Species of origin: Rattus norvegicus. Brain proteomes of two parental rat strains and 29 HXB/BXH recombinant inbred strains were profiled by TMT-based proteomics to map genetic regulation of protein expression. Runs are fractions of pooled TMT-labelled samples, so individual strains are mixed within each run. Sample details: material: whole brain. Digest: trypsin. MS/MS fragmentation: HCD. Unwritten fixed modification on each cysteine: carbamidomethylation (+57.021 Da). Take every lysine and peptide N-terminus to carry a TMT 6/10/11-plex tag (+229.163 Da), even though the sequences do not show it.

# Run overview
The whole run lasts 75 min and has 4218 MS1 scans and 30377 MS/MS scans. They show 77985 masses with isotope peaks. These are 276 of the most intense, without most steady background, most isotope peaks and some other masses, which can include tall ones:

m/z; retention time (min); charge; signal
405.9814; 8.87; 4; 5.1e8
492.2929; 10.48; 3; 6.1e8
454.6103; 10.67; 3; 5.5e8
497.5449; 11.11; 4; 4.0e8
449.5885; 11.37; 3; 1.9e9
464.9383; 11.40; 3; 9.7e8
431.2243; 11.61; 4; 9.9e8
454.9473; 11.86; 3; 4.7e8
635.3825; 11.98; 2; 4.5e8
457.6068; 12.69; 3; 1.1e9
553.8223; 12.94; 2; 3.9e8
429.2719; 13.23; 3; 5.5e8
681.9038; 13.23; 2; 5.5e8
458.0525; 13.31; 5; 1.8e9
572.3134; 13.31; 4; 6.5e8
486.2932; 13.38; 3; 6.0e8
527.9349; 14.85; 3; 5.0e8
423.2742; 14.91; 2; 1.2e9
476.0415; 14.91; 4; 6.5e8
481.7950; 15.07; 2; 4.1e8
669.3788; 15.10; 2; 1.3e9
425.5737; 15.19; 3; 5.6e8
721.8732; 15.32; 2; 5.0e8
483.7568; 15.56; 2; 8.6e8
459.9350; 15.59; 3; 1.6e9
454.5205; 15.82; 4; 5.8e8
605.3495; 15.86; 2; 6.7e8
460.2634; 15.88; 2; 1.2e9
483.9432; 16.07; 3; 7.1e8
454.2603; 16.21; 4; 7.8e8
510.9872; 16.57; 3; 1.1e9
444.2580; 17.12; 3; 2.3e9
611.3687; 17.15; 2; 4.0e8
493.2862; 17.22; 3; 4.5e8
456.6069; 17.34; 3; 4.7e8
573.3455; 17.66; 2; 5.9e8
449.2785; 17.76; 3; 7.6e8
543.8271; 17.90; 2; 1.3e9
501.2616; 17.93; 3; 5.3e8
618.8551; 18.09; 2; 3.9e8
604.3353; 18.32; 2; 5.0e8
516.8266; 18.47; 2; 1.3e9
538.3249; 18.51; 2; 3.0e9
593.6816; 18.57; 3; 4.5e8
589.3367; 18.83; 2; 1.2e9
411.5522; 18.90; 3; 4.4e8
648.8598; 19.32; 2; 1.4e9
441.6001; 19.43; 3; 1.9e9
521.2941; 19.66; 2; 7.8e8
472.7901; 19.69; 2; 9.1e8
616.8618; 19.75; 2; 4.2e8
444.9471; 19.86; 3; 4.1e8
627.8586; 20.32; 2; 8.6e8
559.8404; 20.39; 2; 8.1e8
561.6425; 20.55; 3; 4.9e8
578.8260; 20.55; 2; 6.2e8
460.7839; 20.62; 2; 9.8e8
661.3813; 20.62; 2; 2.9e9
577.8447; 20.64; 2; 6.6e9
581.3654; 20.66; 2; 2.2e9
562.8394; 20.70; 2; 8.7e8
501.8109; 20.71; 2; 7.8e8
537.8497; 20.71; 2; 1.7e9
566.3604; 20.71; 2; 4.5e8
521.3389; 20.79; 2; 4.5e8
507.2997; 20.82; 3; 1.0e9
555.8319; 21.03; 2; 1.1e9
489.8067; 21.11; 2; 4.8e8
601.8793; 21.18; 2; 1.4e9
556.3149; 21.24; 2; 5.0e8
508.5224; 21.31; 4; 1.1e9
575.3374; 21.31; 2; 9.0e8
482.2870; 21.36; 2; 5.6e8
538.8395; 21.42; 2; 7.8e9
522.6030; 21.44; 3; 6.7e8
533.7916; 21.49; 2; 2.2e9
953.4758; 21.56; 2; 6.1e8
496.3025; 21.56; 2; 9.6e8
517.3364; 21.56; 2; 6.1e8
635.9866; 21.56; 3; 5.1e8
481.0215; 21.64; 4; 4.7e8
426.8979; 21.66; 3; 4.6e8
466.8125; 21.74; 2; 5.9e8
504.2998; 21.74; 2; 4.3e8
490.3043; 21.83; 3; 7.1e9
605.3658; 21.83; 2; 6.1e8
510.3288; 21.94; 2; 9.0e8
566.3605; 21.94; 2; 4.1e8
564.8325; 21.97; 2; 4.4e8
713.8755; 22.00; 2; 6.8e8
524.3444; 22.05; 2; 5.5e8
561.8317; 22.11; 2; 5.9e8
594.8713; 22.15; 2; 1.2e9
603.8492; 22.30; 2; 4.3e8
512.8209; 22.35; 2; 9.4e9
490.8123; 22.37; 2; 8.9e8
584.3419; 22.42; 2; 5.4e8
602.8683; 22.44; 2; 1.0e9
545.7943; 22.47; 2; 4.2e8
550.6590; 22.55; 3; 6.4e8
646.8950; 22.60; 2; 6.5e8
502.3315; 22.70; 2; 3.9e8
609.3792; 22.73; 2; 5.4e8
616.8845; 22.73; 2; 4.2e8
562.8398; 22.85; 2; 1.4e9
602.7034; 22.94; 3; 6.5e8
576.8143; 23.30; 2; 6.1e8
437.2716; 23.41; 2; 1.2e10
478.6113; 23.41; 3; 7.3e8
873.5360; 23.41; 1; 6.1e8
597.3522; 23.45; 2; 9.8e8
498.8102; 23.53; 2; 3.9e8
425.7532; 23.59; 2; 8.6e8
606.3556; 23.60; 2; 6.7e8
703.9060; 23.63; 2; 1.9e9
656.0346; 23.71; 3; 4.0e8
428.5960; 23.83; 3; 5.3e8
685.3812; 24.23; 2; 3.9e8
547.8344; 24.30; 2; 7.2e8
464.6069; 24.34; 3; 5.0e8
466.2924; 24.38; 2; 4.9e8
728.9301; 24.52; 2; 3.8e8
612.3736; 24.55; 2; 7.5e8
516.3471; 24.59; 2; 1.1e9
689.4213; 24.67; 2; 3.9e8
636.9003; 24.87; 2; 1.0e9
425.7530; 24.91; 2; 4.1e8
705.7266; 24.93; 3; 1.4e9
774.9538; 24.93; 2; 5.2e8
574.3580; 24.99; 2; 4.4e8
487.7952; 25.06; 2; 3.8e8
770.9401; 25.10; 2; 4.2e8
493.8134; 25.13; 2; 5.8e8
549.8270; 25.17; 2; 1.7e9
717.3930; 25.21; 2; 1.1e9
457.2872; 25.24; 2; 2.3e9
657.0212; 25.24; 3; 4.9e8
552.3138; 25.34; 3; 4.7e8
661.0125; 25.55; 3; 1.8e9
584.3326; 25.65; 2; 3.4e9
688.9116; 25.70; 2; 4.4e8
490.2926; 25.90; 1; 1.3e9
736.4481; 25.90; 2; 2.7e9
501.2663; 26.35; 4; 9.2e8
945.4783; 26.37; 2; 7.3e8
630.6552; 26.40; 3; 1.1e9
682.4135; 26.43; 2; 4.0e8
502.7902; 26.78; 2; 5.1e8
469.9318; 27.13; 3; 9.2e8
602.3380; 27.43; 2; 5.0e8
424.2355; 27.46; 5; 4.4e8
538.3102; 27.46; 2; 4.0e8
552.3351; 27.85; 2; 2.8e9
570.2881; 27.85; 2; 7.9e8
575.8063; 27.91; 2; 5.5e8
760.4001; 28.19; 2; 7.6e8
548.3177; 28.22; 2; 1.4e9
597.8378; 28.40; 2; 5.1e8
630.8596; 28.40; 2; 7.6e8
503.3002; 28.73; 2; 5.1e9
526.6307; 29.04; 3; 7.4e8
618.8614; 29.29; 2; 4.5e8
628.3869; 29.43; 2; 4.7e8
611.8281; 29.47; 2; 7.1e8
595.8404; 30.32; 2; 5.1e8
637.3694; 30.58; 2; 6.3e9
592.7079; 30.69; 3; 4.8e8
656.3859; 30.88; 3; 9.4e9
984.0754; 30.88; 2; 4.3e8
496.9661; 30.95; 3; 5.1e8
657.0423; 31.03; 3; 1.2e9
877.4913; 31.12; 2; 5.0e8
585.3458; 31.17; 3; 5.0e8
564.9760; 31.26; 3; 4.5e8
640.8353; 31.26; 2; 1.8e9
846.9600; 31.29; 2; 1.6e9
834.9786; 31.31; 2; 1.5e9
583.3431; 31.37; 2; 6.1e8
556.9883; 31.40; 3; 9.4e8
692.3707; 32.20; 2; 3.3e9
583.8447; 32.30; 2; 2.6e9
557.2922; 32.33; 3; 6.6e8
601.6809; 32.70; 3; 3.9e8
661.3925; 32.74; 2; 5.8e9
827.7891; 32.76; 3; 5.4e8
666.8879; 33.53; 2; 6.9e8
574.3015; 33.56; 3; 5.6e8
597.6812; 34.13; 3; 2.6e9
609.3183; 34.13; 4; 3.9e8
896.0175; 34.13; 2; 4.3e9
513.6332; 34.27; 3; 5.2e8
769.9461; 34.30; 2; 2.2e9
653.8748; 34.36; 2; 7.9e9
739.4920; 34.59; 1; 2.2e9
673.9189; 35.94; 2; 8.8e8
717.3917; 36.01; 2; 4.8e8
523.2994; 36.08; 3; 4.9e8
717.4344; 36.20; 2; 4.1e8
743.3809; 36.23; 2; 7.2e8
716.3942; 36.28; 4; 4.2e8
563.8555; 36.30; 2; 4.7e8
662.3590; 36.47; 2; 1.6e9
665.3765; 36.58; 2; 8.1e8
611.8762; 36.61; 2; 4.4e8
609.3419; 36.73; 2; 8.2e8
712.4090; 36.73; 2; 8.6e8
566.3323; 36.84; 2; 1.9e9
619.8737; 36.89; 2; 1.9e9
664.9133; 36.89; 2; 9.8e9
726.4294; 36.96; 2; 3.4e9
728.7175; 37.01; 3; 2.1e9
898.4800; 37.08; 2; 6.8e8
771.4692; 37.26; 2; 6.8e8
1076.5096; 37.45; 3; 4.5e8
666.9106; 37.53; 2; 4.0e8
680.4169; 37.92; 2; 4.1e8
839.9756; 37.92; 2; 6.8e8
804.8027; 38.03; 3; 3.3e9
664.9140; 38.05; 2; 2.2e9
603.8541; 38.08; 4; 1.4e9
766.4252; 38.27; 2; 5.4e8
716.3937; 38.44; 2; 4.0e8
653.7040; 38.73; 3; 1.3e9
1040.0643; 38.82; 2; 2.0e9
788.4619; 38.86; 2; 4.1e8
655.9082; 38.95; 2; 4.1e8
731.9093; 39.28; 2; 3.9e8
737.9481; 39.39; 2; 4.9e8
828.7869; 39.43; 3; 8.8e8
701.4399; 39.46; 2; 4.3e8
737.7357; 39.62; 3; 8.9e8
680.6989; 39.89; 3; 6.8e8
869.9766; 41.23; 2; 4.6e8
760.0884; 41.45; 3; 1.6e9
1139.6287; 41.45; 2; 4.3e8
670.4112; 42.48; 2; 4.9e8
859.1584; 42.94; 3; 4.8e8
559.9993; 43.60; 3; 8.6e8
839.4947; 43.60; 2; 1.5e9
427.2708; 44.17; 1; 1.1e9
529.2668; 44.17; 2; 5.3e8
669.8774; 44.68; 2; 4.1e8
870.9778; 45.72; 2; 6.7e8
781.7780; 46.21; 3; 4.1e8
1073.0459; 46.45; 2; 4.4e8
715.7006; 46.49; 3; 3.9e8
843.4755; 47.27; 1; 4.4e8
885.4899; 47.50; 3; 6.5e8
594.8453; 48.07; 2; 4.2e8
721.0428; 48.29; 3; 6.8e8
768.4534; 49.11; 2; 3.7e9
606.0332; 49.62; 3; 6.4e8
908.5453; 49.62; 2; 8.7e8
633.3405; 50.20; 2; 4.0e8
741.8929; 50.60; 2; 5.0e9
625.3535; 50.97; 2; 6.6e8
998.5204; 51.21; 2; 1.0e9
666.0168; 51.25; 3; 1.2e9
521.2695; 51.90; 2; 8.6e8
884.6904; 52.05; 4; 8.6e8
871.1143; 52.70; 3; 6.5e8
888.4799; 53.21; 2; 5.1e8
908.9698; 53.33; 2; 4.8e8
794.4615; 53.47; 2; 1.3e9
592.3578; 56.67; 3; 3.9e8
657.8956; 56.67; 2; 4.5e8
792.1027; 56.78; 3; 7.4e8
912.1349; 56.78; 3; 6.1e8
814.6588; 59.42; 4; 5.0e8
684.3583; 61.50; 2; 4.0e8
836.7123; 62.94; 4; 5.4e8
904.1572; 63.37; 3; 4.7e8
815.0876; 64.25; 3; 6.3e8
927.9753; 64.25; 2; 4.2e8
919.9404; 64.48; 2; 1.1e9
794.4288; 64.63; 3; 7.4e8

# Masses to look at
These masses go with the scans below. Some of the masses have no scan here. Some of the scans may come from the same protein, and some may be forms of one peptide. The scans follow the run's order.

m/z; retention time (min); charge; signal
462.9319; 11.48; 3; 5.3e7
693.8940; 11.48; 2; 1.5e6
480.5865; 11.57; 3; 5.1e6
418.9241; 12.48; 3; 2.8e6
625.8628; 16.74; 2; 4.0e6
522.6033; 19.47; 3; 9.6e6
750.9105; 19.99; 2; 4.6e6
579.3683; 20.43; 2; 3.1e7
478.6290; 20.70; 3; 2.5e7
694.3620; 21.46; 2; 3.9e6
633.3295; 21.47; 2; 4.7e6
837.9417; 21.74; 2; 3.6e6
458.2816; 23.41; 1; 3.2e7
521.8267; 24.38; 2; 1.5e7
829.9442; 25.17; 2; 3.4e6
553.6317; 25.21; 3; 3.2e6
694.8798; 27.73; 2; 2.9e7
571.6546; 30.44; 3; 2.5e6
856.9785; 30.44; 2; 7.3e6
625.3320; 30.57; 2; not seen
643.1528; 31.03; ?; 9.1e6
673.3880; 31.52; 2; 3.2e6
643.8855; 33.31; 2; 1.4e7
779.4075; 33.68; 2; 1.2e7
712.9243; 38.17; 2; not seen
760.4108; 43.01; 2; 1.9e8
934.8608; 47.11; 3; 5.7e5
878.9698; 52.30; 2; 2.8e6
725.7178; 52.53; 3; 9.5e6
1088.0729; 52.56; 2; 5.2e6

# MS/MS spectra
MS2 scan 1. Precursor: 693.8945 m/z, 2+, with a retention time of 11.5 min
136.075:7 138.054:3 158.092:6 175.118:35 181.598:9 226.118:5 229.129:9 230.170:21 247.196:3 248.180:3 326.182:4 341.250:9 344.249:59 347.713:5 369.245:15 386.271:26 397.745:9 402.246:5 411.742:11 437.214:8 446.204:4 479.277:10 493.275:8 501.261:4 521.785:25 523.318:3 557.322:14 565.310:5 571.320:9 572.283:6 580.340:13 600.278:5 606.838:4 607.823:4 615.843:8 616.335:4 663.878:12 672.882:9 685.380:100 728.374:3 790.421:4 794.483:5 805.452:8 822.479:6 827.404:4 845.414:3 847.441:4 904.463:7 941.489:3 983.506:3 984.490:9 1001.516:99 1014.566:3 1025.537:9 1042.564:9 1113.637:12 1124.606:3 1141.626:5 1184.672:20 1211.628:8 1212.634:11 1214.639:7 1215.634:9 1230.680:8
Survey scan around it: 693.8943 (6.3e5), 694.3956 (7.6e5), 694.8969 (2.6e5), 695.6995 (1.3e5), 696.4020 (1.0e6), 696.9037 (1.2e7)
Leading candidate: RPGGPQYGVAR (very high, 99%)
Ion assignments:
- immonium Y, 136.075
- y1-17, 158.092
- y1, 175.118
- int(PQ), 226.118
- y2-17, 229.129
- whole tag, 230.170
- b5(2+), 347.713
- b1, 386.271
- y4, 402.246
- b6(2+), 411.742
- int(PGGPQ), 437.214
- int(GPQY), 446.204
- b7(2+), 493.275
- y10(2+), 501.261
- b8(2+), 521.785
- b3-17, 523.318
- y5, 565.310
- b9(2+), 571.320
- b4-17, 580.340
- int(PGGPQY), 600.278
- b10(2+), 606.838
- precursor-17(2+), 685.380
- y7, 790.421
- a6, 794.483
- b6-17, 805.452
- b6, 822.479
- y8, 847.441
- y9, 904.463
- y10-17, 984.490
- y10, 1001.516
- a8, 1014.566
- b8-17, 1025.537
- b8, 1042.564
- a9, 1113.637
- b9-17, 1124.606
- b9, 1141.626

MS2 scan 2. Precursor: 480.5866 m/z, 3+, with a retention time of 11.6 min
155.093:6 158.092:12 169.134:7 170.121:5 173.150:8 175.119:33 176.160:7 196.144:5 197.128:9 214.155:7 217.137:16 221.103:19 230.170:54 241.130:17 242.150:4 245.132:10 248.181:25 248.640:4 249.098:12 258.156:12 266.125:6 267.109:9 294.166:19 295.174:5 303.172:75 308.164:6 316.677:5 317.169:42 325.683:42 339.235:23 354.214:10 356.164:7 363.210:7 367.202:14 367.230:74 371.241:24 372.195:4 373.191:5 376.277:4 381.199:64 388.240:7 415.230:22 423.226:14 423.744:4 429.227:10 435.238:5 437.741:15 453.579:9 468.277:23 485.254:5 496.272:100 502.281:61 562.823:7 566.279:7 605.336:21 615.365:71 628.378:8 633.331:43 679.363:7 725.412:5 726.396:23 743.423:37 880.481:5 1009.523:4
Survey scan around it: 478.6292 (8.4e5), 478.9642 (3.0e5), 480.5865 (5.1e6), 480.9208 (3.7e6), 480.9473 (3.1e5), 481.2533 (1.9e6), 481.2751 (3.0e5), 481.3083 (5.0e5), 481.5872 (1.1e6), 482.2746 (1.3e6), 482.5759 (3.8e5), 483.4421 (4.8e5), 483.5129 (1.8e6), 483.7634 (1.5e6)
Leading candidate: HEHQLMLM(ox)R (high, 90%) or HEHQLM(ox)LMR (very low, 10%)
Same sequence; the site is what is uncertain.
Ion assignments, taking the likeliest candidate:
- y1-17, 158.092
- y1, 175.119
- int(QL-28), 214.155
- int(LM-28), 217.137
- whole tag, 230.170
- int(QL), 242.150
- int(LM), 245.132
- b2(2+), 248.640
- int(EH-18), 249.098
- y2-64, 258.156
- int(HQ), 266.125
- int(EH), 267.109
- b3-18(2+), 308.164
- b3(2+), 317.169
- a1, 339.235
- b1, 367.230
- y3-64, 371.241
- b4-18(2+), 372.195
- int(QLM), 373.191
- b4(2+), 381.199
- b5-17(2+), 429.227
- y3, 435.238
- b5(2+), 437.741
- a2, 468.277
- b2, 496.272
- y4-64, 502.281
- y4, 566.279
- a3, 605.336
- y5-64, 615.365
- b3, 633.331
- y5, 679.363
- y6-64, 743.423
- y7-64, 880.481
- y8-64, 1009.523

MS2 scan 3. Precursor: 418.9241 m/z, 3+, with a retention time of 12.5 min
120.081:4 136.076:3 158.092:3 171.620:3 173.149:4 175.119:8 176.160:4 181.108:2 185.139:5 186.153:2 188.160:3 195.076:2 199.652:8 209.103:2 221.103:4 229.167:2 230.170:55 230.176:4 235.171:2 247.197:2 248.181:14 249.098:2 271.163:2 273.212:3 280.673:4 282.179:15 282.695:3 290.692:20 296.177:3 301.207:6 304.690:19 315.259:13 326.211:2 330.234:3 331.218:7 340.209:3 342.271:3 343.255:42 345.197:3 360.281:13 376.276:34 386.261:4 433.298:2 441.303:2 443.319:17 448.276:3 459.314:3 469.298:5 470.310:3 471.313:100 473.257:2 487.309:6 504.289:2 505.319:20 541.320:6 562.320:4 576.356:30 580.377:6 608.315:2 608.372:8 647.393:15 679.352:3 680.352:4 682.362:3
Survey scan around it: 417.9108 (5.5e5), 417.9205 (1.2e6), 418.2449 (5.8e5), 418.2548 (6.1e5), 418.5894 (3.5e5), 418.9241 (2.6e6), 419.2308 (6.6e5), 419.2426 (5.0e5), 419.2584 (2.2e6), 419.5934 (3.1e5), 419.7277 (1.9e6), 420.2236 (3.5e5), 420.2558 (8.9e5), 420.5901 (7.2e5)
Leading candidate: LQHAAEK (very high, 99%)
Ion assignments:
- int(HA-28), 181.108
- int(HA), 209.103
- whole tag, 230.170
- b3-17(2+), 296.177
- b3(2+), 304.690
- a1, 315.259
- b4(2+), 340.209
- b1, 343.255
- y1, 376.276
- a2, 443.319
- b2, 471.313
- y2-18, 487.309
- y2, 505.319
- y3, 576.356
- a3, 580.377
- b3, 608.372
- y4, 647.393

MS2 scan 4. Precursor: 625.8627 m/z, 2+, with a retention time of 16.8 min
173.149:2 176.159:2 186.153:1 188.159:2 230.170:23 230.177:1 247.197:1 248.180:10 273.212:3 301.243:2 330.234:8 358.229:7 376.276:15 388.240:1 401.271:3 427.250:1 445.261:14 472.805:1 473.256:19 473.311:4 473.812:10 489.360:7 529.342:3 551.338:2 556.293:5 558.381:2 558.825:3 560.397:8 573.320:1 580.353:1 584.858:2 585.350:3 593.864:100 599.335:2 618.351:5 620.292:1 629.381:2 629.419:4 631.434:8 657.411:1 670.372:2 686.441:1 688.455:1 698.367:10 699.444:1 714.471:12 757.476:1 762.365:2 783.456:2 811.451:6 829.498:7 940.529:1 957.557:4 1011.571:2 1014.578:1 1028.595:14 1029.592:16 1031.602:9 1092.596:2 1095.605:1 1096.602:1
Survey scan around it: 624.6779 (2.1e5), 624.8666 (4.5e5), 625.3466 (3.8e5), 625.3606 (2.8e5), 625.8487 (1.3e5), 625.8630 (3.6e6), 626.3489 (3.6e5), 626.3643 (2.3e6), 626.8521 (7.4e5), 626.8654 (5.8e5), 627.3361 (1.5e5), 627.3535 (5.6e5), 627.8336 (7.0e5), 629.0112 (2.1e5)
Leading candidate: QDM(ox)AALK (very high, 99%)
Ion assignments:
- whole tag, 230.170
- a1, 330.234
- b1, 358.229
- y1, 376.276
- a2, 445.261
- b2, 473.256
- y2, 489.360
- b3-64, 556.293
- y3, 560.397
- precursor-64(2+), 593.864
- b3, 620.292
- y4, 631.434
- b5-64, 698.367
- y5-64, 714.471
- b5, 762.365
- b6-64, 811.451
- y6-64, 829.498

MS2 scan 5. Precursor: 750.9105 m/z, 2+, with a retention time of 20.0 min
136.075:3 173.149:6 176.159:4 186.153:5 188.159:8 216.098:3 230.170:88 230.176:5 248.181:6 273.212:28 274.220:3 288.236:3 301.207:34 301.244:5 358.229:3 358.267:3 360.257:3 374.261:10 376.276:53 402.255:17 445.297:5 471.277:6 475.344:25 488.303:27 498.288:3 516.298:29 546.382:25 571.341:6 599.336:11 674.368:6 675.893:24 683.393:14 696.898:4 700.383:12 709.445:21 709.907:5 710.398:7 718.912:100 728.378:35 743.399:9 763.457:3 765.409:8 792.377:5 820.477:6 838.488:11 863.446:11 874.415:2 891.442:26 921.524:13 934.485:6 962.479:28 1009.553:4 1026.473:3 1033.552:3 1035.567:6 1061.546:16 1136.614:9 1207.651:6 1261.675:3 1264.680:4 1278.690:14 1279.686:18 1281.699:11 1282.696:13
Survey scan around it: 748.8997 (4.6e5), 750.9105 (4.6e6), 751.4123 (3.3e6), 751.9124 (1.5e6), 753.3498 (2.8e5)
Leading candidate: ATNM(ox)EYAVK (very high, 99%)
Ion assignments:
- immonium Y, 136.075
- whole tag, 230.170
- a1, 273.212
- b1, 301.207
- y1-18, 358.267
- a2, 374.261
- y1, 376.276
- b2, 402.255
- y2, 475.344
- a3, 488.303
- b3-18, 498.288
- b3, 516.298
- y3, 546.382
- b4-64, 599.336
- y4, 709.445
- precursor-64(2+), 718.912
- b5-64, 728.378
- b5, 792.377
- y5-18, 820.477
- y5, 838.488
- b6-64, 891.442
- y6-64, 921.524
- b7-64, 962.479
- b7, 1026.473
- y7-64, 1035.567
- b8-64, 1061.546
- y8-64, 1136.614

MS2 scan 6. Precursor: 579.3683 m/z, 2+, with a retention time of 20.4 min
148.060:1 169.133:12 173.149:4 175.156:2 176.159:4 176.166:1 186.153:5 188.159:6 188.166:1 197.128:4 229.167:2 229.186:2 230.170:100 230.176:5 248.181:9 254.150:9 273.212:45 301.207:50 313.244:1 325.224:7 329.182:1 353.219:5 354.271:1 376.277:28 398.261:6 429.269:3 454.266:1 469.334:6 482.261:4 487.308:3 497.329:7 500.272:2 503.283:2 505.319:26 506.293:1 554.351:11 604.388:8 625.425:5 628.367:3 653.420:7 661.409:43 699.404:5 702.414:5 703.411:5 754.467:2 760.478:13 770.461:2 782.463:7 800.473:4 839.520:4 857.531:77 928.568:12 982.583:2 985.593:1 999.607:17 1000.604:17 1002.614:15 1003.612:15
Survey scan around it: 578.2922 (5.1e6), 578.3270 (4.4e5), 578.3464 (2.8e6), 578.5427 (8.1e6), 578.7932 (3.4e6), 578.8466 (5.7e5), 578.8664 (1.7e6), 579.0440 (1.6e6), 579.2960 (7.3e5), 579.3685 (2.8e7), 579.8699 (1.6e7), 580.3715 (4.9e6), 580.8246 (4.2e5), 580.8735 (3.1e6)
Leading candidate: APVGVEK (very high, 99%)
Ion assignments:
- int(PV-28), 169.133
- int(PV), 197.128
- whole tag, 230.170
- int(PVG), 254.150
- a1, 273.212
- b1, 301.207
- int(PVGV), 353.219
- y1, 376.277
- b2, 398.261
- y6(2+), 429.269
- a3, 469.334
- int(PVGVE), 482.261
- y2-18, 487.308
- b3, 497.329
- y2, 505.319
- b4, 554.351
- y3, 604.388
- a5, 625.425
- b5, 653.420
- y4, 661.409
- a6, 754.467
- y5, 760.478
- b6, 782.463
- y6-18, 839.520
- y6, 857.531

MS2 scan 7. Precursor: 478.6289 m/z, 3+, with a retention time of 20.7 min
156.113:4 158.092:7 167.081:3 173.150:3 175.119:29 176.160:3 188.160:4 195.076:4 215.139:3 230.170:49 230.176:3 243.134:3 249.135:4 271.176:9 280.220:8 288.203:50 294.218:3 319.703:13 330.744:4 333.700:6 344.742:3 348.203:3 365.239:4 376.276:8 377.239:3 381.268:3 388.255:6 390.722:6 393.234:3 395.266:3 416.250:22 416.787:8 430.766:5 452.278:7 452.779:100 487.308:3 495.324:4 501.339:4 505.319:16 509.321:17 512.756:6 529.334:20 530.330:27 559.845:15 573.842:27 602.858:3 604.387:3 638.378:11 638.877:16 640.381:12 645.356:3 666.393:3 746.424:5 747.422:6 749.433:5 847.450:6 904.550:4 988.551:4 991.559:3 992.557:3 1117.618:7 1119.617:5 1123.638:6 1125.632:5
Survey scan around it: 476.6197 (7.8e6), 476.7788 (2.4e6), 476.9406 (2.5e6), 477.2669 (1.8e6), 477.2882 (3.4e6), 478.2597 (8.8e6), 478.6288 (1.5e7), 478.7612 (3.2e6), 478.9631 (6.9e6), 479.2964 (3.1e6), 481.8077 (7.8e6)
Leading candidate: KTTDLEIR (very high, 99%)
Ion assignments:
- y1-17, 158.092
- y1, 175.119
- int(LE-28), 215.139
- whole tag, 230.170
- int(LE), 243.134
- y2-17, 271.176
- y2, 288.203
- b1(2+), 294.218
- b2(2+), 344.742
- b3(2+), 395.266
- b4(2+), 452.779
- b5(2+), 509.321
- y4, 530.330
- b6(2+), 573.842
- y5, 645.356
- y7, 847.450
- b4, 904.550

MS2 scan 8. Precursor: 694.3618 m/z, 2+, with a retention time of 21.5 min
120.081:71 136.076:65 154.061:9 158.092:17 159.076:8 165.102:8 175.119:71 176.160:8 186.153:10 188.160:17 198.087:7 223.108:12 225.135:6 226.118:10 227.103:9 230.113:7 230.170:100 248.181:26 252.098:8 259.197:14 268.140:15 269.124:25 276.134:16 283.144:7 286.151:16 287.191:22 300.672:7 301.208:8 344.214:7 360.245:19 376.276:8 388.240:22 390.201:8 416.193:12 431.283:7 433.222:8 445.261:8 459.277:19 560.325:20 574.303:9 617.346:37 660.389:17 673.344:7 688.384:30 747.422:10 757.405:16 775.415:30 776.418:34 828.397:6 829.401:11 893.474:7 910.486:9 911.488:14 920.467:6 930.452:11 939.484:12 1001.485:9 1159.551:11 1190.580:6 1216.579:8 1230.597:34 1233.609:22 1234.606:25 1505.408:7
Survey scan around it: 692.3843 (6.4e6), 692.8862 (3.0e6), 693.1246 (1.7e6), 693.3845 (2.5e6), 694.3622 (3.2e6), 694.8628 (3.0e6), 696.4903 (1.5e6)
Leading candidate: GTATGASYFQR (very high, 99%)
Ion assignments:
- immonium F, 120.081
- immonium Y, 136.076
- y1-17, 158.092
- int(TG), 159.076
- y1, 175.119
- int(ATG), 230.113
- whole tag, 230.170
- a1, 259.197
- int(FQ), 276.134
- y2-17, 286.151
- b1, 287.191
- a2, 360.245
- b2, 388.240
- a3, 431.283
- y3-17, 433.222
- b3, 459.277
- b4, 560.325
- b5, 617.346
- a6, 660.389
- b6, 688.384
- a7, 747.422
- b7-18, 757.405
- b7, 775.415
- y7, 828.397
- b8-18, 920.467

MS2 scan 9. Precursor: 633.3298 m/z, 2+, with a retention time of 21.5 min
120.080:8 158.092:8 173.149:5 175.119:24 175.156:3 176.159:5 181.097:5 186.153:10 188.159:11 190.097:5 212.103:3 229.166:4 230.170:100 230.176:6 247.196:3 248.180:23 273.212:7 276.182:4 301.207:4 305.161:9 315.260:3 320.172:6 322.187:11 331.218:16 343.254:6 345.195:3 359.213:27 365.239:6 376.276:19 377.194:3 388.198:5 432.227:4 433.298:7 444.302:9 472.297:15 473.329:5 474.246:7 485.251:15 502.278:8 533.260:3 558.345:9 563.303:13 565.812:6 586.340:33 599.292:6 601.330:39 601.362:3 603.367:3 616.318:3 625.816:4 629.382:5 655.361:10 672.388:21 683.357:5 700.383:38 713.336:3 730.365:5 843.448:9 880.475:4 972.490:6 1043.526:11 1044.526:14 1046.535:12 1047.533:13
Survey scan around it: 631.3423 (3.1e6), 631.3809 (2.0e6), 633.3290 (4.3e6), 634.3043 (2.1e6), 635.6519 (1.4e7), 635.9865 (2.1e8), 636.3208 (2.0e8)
Leading candidate: EINNPM(ox)FR (very high, 99%)
Ion assignments:
- immonium F, 120.080
- y1-17, 158.092
- y1, 175.119
- whole tag, 230.170
- y2-17, 305.161
- y2, 322.187
- a1, 331.218
- b1, 359.213
- a2, 444.302
- b2, 472.297
- y4-64, 502.278
- a3, 558.345
- b3, 586.340
- precursor-64(2+), 601.330
- y5-64, 616.318
- a4, 672.388
- b4-17, 683.357
- b4, 700.383
- y6-64, 730.365
- y7-64, 843.448
- b6-64, 880.475

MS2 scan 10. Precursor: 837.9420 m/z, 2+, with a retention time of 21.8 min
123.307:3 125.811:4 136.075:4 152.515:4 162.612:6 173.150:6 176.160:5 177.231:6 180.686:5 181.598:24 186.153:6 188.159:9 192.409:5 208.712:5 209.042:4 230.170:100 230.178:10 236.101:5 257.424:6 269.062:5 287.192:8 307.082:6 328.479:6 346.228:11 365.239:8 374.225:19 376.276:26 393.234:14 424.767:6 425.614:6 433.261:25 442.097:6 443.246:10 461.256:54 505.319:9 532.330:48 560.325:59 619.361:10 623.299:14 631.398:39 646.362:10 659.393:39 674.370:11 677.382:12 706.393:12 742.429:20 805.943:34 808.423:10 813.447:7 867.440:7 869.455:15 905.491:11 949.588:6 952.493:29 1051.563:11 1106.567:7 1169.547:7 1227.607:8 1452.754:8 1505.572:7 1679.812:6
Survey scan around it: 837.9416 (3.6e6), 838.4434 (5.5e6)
Leading candidate: GSSVVM(ox)YSNEK (very high, 99%)
Ion assignments:
- immonium Y, 136.075
- whole tag, 230.170
- b1, 287.192
- a2, 346.228
- b2, 374.225
- y1, 376.276
- a3, 433.261
- b3-18, 443.246
- b3, 461.256
- y2, 505.319
- a4, 532.330
- b4, 560.325
- y3, 619.361
- a5, 631.398
- b5, 659.393
- y4, 706.393
- b6-64, 742.429
- precursor-64(2+), 805.943
- y5, 869.455
- b7-64, 905.491
- y6-64, 952.493
- y7-64, 1051.563
- b9-64, 1106.567

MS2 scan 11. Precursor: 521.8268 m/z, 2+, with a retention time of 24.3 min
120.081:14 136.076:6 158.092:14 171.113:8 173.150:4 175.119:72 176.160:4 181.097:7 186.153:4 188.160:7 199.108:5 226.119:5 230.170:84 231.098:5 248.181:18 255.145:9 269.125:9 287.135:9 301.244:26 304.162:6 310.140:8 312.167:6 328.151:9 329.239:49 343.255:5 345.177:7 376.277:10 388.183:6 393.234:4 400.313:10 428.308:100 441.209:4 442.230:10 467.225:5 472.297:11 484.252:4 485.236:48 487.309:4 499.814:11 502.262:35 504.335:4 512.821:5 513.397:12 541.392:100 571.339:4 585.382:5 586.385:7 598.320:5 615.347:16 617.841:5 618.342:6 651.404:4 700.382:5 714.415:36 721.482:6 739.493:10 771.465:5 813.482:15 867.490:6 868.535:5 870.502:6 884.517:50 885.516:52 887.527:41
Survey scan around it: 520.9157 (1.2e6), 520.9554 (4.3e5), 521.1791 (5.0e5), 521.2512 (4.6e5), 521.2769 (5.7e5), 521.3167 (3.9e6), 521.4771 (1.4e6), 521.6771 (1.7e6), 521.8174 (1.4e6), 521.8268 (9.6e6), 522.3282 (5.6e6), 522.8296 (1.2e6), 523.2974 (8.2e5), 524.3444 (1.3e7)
Leading candidate: VVIPTER (very high, 99%)
Ion assignments:
- y1-17, 158.092
- int(PT-28), 171.113
- y1, 175.119
- int(PT-18), 181.097
- int(PT), 199.108
- whole tag, 230.170
- int(TE), 231.098
- y2-17, 287.135
- a1, 301.244
- y2, 304.162
- int(PTE-18), 310.140
- int(PTE), 328.151
- b1, 329.239
- y3-17, 388.183
- a2, 400.313
- b2, 428.308
- y4-18, 484.252
- y4-17, 485.236
- y4, 502.262
- precursor-18(2+), 512.821
- a3, 513.397
- b3, 541.392
- y5-17, 598.320
- y5, 615.347
- y6, 714.415
- b5-18, 721.482
- b5, 739.493
- b6, 868.535

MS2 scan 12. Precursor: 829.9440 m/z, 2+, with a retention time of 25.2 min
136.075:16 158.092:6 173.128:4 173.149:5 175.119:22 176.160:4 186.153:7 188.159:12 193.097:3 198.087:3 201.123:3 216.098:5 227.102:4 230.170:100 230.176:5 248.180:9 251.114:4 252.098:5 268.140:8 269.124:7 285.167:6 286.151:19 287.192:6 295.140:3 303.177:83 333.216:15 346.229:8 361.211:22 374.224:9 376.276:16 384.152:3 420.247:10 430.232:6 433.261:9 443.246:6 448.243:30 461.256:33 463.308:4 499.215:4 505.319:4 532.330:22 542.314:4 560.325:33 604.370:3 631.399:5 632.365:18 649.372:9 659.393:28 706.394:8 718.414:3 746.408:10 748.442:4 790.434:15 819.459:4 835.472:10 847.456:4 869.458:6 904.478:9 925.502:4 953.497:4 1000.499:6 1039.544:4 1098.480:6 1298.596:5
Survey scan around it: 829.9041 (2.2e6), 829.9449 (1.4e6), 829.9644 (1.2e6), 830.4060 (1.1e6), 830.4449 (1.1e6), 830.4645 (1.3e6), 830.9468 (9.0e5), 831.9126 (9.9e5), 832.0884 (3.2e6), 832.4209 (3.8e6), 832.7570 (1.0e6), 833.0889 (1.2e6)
Relative to scan 10, this peptide measures about 16.00 Da lighter. Recurring here: that scan's b2, b3, b4, b5, y1, y2, y4 and y5.
Leading candidate: GSSVVMYSNEK (very high, 99%)
Ion assignments:
- immonium Y, 136.075
- whole tag, 230.170
- b1, 287.192
- a2, 346.229
- b2, 374.224
- y1, 376.276
- a3, 433.261
- b3-18, 443.246
- b3, 461.256
- y2, 505.319
- a4, 532.330
- b4-18, 542.314
- b4, 560.325
- a5, 631.399
- b5, 659.393
- y4, 706.394
- b6, 790.434
- y5, 869.458
- a7, 925.502
- b7, 953.497
- y6, 1000.499
Probable co-eluting peptide: MSLANTGYSSDQR (2+), giving y1 175.119, y2 303.177, b2 448.243, b4 632.365, b5 746.408, b6 847.456, b7 904.478, y10 1098.480, y12 1298.596

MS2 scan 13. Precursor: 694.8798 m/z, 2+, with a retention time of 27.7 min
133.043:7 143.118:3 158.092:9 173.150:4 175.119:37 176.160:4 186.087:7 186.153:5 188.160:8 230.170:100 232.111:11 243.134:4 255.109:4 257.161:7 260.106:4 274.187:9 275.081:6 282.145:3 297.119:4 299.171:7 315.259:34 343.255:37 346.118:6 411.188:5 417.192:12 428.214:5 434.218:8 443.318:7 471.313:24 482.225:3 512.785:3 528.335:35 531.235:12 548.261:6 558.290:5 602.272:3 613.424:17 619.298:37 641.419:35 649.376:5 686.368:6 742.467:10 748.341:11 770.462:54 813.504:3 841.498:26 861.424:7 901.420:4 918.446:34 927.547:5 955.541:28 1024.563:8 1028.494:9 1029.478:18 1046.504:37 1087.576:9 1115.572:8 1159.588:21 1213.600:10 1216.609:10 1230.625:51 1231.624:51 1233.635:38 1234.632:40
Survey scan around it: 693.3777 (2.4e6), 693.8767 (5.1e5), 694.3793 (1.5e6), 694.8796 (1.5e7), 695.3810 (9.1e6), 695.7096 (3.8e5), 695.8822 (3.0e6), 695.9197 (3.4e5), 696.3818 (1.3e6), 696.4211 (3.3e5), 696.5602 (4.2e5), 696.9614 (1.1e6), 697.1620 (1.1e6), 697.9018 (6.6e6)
Leading candidate: LQGLEANCVR (very high, 99%)
Ion assignments:
- immonium C(cam), 133.043
- y1-17, 158.092
- y1, 175.119
- int(QG), 186.087
- whole tag, 230.170
- int(CV-28), 232.111
- int(LE), 243.134
- y2-17, 257.161
- int(CV), 260.106
- y2, 274.187
- int(NC), 275.081
- int(QGL), 299.171
- a1, 315.259
- b1, 343.255
- int(ANC), 346.118
- y3-17, 417.192
- int(QGLE), 428.214
- y3, 434.218
- a2, 443.318
- b2, 471.313
- b3, 528.335
- y4-17, 531.235
- y4, 548.261
- y5-17, 602.272
- a4, 613.424
- y5, 619.298
- b4, 641.419
- precursor-17(2+), 686.368
- a5, 742.467
- y6, 748.341
- b5, 770.462
- a6, 813.504
- b6, 841.498
- y7, 861.424
- y8-17, 901.420
- y8, 918.446
- a7, 927.547
- b7, 955.541
- y9-18, 1028.494
- y9-17, 1029.478
- y9, 1046.504
- a8, 1087.576
- b8, 1115.572

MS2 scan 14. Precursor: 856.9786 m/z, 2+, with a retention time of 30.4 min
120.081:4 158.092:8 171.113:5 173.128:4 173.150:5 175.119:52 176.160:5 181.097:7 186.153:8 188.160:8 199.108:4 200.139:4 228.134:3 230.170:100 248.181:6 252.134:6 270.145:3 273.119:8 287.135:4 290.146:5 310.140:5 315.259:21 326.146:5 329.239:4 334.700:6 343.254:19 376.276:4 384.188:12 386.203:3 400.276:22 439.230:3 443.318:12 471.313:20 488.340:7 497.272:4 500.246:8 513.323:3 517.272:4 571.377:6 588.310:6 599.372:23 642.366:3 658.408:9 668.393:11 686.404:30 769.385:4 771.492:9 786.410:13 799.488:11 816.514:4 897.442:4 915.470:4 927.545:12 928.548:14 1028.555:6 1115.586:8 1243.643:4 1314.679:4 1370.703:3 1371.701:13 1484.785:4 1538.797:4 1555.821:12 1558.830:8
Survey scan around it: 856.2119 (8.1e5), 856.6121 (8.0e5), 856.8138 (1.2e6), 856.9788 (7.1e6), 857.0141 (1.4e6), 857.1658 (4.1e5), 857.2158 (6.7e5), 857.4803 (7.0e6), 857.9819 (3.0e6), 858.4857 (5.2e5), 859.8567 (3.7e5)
Leading candidate: LGAQSIQPTANLDR (very high, 99%)
Ion assignments:
- y1-17, 158.092
- int(PT-28), 171.113
- y1, 175.119
- int(PT-18), 181.097
- int(PT), 199.108
- int(NL-28), 200.139
- int(NL), 228.134
- whole tag, 230.170
- int(PTA-18), 252.134
- int(PTA), 270.145
- y2-17, 273.119
- int(AQS), 287.135
- y2, 290.146
- a1, 315.259
- b1, 343.254
- int(PTAN), 384.188
- y3-17, 386.203
- b2, 400.276
- a3, 443.318
- b3, 471.313
- int(PTANL), 497.272
- y4-17, 500.246
- y4, 517.272
- a4, 571.377
- y5, 588.310
- b4, 599.372
- a5, 658.408
- b5-18, 668.393
- b5, 686.404
- y7-17, 769.385
- a6, 771.492
- y7, 786.410
- b6, 799.488
- y8-17, 897.442
- b7, 927.545
- y13, 1370.703

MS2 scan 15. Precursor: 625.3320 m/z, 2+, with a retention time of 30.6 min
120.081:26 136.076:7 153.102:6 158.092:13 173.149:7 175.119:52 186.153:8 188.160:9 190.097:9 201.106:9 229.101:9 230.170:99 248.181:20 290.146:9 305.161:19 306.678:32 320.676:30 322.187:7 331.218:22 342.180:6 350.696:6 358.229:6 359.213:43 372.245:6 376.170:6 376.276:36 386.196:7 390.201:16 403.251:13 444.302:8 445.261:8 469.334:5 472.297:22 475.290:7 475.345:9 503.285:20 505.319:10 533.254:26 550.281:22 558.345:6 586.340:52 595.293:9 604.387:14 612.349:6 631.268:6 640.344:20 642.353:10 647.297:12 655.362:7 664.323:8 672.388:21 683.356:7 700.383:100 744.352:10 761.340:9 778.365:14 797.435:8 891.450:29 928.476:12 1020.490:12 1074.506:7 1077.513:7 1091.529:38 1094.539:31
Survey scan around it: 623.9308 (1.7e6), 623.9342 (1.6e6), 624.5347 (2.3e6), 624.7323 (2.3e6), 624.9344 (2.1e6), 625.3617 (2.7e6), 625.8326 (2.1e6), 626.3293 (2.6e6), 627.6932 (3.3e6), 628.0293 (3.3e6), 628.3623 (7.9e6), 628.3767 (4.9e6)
Relative to scan 9, the neutral mass is about 16.00 Da lighter. Shared peaks include that scan's b1, b2, b3, b4, y1 and y2.
Leading candidate: EINNPMFR (very high, 99%)
Ion assignments:
- immonium F, 120.081
- y1-17, 158.092
- y1, 175.119
- int(PM-28), 201.106
- int(PM), 229.101
- whole tag, 230.170
- y2-17, 305.161
- y2, 322.187
- a1, 331.218
- int(INN), 342.180
- b1, 359.213
- int(PMF), 376.170
- a2, 444.302
- b2, 472.297
- y4-17, 533.254
- y4, 550.281
- a3, 558.345
- b3, 586.340
- y5-17, 647.297
- y5, 664.323
- a4, 672.388
- b4-17, 683.356
- b4, 700.383
- y6-17, 761.340
- y6, 778.365
- b5, 797.435
- y7, 891.450
- b6, 928.476

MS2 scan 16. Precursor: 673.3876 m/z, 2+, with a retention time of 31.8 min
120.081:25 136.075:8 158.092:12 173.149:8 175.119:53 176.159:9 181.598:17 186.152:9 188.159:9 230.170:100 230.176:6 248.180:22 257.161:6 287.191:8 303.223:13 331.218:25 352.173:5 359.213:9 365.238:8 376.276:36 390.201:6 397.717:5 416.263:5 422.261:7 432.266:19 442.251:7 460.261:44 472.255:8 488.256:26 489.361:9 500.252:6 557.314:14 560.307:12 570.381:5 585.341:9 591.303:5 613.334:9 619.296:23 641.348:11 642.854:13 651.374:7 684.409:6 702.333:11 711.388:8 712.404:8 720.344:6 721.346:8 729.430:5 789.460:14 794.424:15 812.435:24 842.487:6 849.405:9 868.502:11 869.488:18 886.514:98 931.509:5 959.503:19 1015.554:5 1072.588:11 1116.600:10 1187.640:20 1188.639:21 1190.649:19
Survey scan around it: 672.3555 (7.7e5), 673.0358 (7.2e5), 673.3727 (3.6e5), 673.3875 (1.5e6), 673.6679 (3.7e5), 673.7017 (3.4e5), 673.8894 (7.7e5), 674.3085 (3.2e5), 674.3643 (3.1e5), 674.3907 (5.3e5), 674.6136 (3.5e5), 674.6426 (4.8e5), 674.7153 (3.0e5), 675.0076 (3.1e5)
Leading candidate: TEPPGTFLVR (very high, 99%)
Ion assignments:
- immonium F, 120.081
- y1-17, 158.092
- y1, 175.119
- whole tag, 230.170
- y2-17, 257.161
- a1, 303.223
- b1, 331.218
- a2, 432.266
- b2-18, 442.251
- b2, 460.261
- int(PPGTF), 500.252
- b3, 557.314
- int(PPGTFL), 613.334
- b5, 711.388
- y7, 789.460
- b6-18, 794.424
- b6, 812.435
- y8-18, 868.502
- y8-17, 869.488
- y8, 886.514
- a7, 931.509
- b7, 959.503
- y9, 1015.554
- b8, 1072.588

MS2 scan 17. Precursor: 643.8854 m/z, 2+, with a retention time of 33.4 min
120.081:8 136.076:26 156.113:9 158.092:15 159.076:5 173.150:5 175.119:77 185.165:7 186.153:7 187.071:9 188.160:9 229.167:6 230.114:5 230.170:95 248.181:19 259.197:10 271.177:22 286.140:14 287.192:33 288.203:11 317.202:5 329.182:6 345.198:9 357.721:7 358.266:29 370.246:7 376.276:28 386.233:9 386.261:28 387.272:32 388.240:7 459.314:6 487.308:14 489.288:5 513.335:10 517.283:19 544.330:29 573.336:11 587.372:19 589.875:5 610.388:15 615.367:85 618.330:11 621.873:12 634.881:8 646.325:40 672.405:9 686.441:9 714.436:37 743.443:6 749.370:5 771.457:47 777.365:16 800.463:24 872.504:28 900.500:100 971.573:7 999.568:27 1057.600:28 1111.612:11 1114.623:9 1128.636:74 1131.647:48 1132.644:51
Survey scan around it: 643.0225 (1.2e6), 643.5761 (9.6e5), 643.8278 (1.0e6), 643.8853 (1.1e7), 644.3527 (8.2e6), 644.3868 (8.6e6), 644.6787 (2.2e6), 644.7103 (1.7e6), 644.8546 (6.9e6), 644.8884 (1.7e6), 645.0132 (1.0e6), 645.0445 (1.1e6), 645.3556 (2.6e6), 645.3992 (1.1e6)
Leading candidate: GVTGAVGEVLR (very high, 99%)
Ion assignments:
- y1-17, 158.092
- int(TG), 159.076
- y1, 175.119
- int(GE), 187.071
- int(TGA), 230.114
- whole tag, 230.170
- a1, 259.197
- y2-17, 271.177
- int(VGE), 286.140
- b1, 287.192
- y2, 288.203
- int(VTGA), 329.182
- a2, 358.266
- y3-17, 370.246
- b2, 386.261
- y3, 387.272
- a3, 459.314
- b3, 487.308
- b4, 544.330
- y5, 573.336
- a5, 587.372
- b5, 615.367
- precursor-18(2+), 634.881
- y6, 672.405
- a6, 686.441
- b6, 714.436
- y7, 743.443
- b7, 771.457
- y8, 800.463
- a8, 872.504
- b8, 900.500
- a9, 971.573
- b9, 999.568

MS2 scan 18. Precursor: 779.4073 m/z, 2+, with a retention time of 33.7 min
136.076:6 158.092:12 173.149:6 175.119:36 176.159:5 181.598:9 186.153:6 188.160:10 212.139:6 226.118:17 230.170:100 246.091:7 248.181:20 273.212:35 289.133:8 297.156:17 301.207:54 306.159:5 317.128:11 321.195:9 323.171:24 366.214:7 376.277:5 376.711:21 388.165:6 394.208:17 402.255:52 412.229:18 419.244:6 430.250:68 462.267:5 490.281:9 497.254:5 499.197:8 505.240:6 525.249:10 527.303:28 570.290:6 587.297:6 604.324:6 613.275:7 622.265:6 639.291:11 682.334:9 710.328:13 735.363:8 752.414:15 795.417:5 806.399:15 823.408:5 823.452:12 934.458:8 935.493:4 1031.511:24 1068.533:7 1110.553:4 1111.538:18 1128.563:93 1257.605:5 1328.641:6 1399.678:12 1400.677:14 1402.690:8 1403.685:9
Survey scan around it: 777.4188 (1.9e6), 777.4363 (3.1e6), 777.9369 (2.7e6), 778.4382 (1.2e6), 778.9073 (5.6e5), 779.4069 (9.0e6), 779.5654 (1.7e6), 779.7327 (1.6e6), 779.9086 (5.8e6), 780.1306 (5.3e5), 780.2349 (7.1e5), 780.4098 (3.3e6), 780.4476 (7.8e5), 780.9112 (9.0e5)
Leading candidate: AEPPQAMNALMR (very high, 99%)
Ion assignments:
- y1-17, 158.092
- y1, 175.119
- int(PQ), 226.118
- whole tag, 230.170
- int(MN), 246.091
- a1, 273.212
- y2-17, 289.133
- int(PQA), 297.156
- b1, 301.207
- y2, 306.159
- int(AMN), 317.128
- int(PPQ), 323.171
- int(AMNA), 388.165
- int(PPQA), 394.208
- a2, 402.255
- y3, 419.244
- b2, 430.250
- y4, 490.281
- int(PPQAM), 525.249
- b3, 527.303
- y5-17, 587.297
- y5, 604.324
- int(PQAMNA), 613.275
- int(PPQAMN), 639.291
- y6, 735.363
- b5, 752.414
- y7, 806.399
- b6, 823.452
- y8, 934.458
- y9, 1031.511
- b8, 1068.533
- y10-17, 1111.538
- y10, 1128.563
- y11, 1257.605

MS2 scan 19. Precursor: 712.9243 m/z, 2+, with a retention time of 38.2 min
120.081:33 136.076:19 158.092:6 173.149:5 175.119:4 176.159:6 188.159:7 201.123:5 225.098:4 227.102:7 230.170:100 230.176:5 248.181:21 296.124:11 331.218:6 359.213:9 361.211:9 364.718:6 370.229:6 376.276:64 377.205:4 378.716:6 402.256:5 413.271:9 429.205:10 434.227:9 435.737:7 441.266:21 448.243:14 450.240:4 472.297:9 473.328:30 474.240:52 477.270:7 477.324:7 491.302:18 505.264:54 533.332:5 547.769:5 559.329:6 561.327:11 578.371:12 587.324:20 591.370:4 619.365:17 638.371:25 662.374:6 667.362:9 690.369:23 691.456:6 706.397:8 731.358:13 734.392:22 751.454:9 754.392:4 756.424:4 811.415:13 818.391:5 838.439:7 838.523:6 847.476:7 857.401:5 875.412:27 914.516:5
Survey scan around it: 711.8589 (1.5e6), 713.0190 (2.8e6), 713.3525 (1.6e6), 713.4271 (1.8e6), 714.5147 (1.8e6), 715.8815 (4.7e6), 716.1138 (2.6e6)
Leading candidate: EDIFLTTK (low, 50%) or EDIFITTK (low, 50%)
The I/L forms fit the peaks equally well.
Ion assignments, taking the likeliest candidate:
- immonium F, 120.081
- whole tag, 230.170
- a1, 331.218
- b1, 359.213
- y1, 376.276
- b2, 474.240
- y2, 477.324
- a3, 559.329
- y3, 578.371
- b3, 587.324
- y4, 691.456
- a4, 706.397
- b4, 734.392
- y5, 838.523
- b5, 847.476
Probable co-eluting peptide: M(ox)GAPESGM(ox)AEYLFDK (3+), giving b2 434.227, y2 491.302, b3 505.264, y3 638.371, b5 731.358, y4 751.454, b6 818.391, b7 875.412, y5 914.516

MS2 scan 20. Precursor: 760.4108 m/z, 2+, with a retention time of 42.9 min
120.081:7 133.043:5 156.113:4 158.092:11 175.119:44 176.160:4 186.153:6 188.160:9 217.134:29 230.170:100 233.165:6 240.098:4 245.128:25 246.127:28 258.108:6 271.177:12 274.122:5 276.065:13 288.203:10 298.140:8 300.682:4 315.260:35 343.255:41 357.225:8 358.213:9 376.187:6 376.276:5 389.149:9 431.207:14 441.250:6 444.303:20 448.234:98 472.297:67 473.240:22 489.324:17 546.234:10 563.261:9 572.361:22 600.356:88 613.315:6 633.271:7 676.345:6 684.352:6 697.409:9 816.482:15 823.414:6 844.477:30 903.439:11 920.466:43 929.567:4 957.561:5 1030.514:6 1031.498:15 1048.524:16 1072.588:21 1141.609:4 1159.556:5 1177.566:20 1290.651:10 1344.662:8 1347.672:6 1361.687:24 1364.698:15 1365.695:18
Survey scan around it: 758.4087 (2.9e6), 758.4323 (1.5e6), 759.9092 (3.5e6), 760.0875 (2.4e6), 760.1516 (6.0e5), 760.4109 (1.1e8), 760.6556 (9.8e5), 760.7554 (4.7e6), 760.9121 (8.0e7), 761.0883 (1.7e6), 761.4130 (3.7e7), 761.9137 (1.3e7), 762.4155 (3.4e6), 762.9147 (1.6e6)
Leading candidate: LEQPFIDCIR (very high, 99%)
Ion assignments:
- immonium F, 120.081
- immonium C(cam), 133.043
- y1-17, 158.092
- y1, 175.119
- int(PF-28), 217.134
- whole tag, 230.170
- int(EQ-18), 240.098
- int(PF), 245.128
- int(CI-28), 246.127
- int(EQ), 258.108
- y2-17, 271.177
- int(CI), 274.122
- int(DC), 276.065
- y2, 288.203
- a1, 315.260
- b1, 343.255
- int(PFI), 358.213
- int(FID), 376.187
- int(IDC), 389.149
- y3-17, 431.207
- a2, 444.303
- y3, 448.234
- b2, 472.297
- int(PFID), 473.240
- y4-17, 546.234
- y4, 563.261
- a3, 572.361
- b3, 600.356
- int(PFIDC), 633.271
- y5, 676.345
- b4, 697.409
- a5, 816.482
- y6, 823.414
- b5, 844.477
- y7-17, 903.439
- y7, 920.466
- a6, 929.567
- b6, 957.561
- y8-18, 1030.514
- y8-17, 1031.498
- y8, 1048.524
- b7, 1072.588
- y9-18, 1159.556
- y9, 1177.566

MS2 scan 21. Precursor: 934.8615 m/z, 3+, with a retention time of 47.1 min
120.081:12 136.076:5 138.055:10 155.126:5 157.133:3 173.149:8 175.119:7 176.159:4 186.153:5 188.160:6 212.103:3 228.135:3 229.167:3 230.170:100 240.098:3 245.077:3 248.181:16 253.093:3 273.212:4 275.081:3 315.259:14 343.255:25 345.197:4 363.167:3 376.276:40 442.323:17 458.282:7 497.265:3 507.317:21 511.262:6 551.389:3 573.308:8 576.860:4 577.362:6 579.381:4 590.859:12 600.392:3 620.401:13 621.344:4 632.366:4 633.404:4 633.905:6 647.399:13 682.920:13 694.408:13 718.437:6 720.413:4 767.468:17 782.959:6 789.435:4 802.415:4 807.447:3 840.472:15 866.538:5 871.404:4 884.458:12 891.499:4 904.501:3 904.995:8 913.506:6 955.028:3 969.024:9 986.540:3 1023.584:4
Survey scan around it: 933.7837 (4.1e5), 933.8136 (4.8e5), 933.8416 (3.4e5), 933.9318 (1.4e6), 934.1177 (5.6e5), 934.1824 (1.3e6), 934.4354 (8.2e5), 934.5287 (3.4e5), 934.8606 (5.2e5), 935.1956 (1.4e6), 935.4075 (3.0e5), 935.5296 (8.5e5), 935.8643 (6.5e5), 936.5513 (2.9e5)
Leading candidate: LVHDKELAAEDEQVFLMK (very high, 99%)
Ion assignments:
- immonium F, 120.081
- int(QV), 228.135
- whole tag, 230.170
- int(ED), 245.077
- int(HD), 253.093
- a1, 315.259
- b1, 343.255
- y1, 376.276
- b2, 442.323
- y2, 507.317
- a3, 551.389
- b3, 579.381
- b6(2+), 590.859
- int(KEL), 600.392
- y3, 620.401
- b7(2+), 647.399
- b8(2+), 682.920
- b4, 694.408
- b9(2+), 718.437
- y4, 767.468
- b10(2+), 782.959
- b11(2+), 840.472
- y5, 866.538
- b12(2+), 904.995
- b13(2+), 969.024

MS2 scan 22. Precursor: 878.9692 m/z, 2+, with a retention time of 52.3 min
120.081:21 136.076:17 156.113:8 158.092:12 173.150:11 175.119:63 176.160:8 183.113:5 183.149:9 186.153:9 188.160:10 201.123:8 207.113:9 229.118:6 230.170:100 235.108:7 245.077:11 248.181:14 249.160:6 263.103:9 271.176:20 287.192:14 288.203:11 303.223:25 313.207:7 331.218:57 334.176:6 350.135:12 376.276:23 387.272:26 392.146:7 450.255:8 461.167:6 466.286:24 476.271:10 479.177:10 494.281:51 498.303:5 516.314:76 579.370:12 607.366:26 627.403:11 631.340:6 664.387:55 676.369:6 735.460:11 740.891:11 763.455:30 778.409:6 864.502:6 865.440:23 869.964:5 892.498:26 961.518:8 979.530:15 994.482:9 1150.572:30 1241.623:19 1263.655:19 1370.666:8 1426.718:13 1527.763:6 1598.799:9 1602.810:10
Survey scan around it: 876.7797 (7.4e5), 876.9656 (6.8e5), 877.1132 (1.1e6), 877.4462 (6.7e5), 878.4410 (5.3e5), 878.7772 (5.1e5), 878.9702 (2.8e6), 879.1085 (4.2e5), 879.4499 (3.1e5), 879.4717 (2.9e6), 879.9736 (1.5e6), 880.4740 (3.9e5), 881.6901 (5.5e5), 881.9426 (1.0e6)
Leading candidate: TYLGVESFDEVLR (very high, 99%)
Ion assignments:
- immonium F, 120.081
- immonium Y, 136.076
- y1-17, 158.092
- y1, 175.119
- int(VE-28), 201.123
- int(SF-28), 207.113
- int(VE), 229.118
- whole tag, 230.170
- int(SF), 235.108
- int(DE), 245.077
- int(FD), 263.103
- y2-17, 271.176
- y2, 288.203
- a1, 303.223
- b1, 331.218
- int(YLG), 334.176
- int(SFD), 350.135
- y3, 387.272
- int(FDE), 392.146
- a2, 466.286
- b2-18, 476.271
- int(ESFD), 479.177
- b2, 494.281
- y4-18, 498.303
- y4, 516.314
- a3, 579.370
- b3, 607.366
- y5, 631.340
- b4, 664.387
- a5, 735.460
- b5, 763.455
- y6, 778.409
- a6, 864.502
- y7, 865.440
- precursor-18(2+), 869.964
- b6, 892.498
- b7-18, 961.518
- b7, 979.530
- y8, 994.482
- y10, 1150.572
- b9, 1241.623
- y11, 1263.655
- b10, 1370.666
- y12, 1426.718

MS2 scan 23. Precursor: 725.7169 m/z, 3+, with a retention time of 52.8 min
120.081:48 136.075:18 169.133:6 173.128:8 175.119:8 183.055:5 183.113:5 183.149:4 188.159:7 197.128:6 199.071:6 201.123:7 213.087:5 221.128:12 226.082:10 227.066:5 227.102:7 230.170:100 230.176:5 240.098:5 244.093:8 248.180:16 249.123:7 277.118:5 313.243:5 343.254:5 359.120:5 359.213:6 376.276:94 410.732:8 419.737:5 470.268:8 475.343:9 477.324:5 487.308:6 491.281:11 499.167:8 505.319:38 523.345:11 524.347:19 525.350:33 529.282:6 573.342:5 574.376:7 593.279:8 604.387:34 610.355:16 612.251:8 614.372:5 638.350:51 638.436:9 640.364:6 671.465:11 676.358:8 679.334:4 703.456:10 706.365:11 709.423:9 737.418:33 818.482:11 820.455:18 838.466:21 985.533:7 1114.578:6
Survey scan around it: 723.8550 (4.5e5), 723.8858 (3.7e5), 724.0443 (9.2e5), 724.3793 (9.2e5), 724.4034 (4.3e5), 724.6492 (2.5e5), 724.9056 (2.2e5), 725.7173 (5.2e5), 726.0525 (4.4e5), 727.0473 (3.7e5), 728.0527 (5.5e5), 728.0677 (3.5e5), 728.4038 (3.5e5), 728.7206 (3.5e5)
Leading candidate: GFGFVTFENEDVVEK (very high, 99%)
Ion assignments:
- immonium F, 120.081
- int(VT-28), 173.128
- int(VT-18), 183.113
- int(VT), 201.123
- int(TF-28), 221.128
- int(EN-18), 226.082
- whole tag, 230.170
- int(EN), 244.093
- int(TF), 249.123
- int(FE), 277.118
- int(NED), 359.120
- y1, 376.276
- y2-18, 487.308
- b3, 491.281
- y2, 505.319
- y3, 604.387
- a4, 610.355
- b4, 638.350
- y4, 703.456
- a5, 709.423
- b5, 737.418
- y5, 818.482
- b6-18, 820.455
- b6, 838.466
- b7, 985.533
- b8, 1114.578

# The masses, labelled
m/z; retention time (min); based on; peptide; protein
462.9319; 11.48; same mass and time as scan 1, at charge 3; RPGGPQYGVAR; Ptk2b
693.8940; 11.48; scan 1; RPGGPQYGVAR; Ptk2b
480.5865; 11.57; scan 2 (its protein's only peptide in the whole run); HEHQLMLM(ox)R (site uncertain); Pspc1 (rests on one peptide)
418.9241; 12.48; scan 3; LQHAAEK; Adgrb1
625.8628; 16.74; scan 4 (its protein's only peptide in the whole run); QDM(ox)AALK; Cars2 (rests on one peptide)
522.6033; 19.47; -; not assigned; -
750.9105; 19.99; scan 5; ATNM(ox)EYAVK; Rps6ka1
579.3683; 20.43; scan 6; APVGVEK; Dync1li2
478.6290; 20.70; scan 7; KTTDLEIR; Ctnnd2
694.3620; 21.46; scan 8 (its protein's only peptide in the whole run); GTATGASYFQR; Tmem254 (rests on one peptide)
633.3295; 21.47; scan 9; EINNPM(ox)FR; U2surp
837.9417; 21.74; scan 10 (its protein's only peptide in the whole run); GSSVVM(ox)YSNEK; Sgpl1 (rests on one peptide)
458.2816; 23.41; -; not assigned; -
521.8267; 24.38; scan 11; VVIPTER; U2surp
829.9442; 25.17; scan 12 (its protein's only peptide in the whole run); GSSVVMYSNEK; Sgpl1 (rests on one peptide)
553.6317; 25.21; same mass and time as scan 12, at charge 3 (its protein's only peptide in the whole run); GSSVVMYSNEK; Sgpl1 (rests on one peptide)
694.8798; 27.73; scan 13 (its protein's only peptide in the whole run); LQGLEANCVR; Pbxip1 (rests on one peptide)
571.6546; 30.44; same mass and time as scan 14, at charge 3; LGAQSIQPTANLDR; Ptk2b
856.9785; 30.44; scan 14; LGAQSIQPTANLDR; Ptk2b
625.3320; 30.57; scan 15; EINNPMFR; U2surp
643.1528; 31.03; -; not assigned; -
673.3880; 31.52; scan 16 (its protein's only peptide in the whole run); TEPPGTFLVR; Rin1 (rests on one peptide)
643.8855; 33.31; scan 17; GVTGAVGEVLR; Atg2b
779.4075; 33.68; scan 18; AEPPQAMNALMR; Ilf3
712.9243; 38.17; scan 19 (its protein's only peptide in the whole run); EDIFLTTK (I or L uncertain); Akr1c3l1 (rests on one peptide)
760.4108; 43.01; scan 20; LEQPFIDCIR; Prepl
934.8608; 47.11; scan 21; LVHDKELAAEDEQVFLMK; Dync1li2
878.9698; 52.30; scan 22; TYLGVESFDEVLR; Adgrb1
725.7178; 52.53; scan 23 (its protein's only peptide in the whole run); GFGFVTFENEDVVEK; Msi2 (rests on one peptide)
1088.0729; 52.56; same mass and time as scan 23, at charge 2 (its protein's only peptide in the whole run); GFGFVTFENEDVVEK; Msi2 (rests on one peptide)

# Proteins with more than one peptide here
- Scans 1 and 14: 2 peptides of Protein-tyrosine kinase 2-beta (Ptk2b, P70600). These scans cover residues 412-422 and 862-875 of its 1009 residues.
- Scans 3 and 22: 2 peptides of Adhesion G protein-coupled receptor B1 (Adgrb1, C0HL12). These scans cover residues 113-125 and 1496-1502 of its 1577 residues.
- Scans 6 and 21: 2 peptides of Cytoplasmic dynein 1 light intermediate chain 2 (Dync1li2, Q62698). These scans cover residues 2-8 and 348-365 of its 497 residues.
- Scans 9, 11 and 15: 2 peptides of U2 snRNP-associated SURP motif-containing protein (U2surp, A0A8I5ZXP5). These scans cover residues 419-425 and 453-460 of its 1029 residues.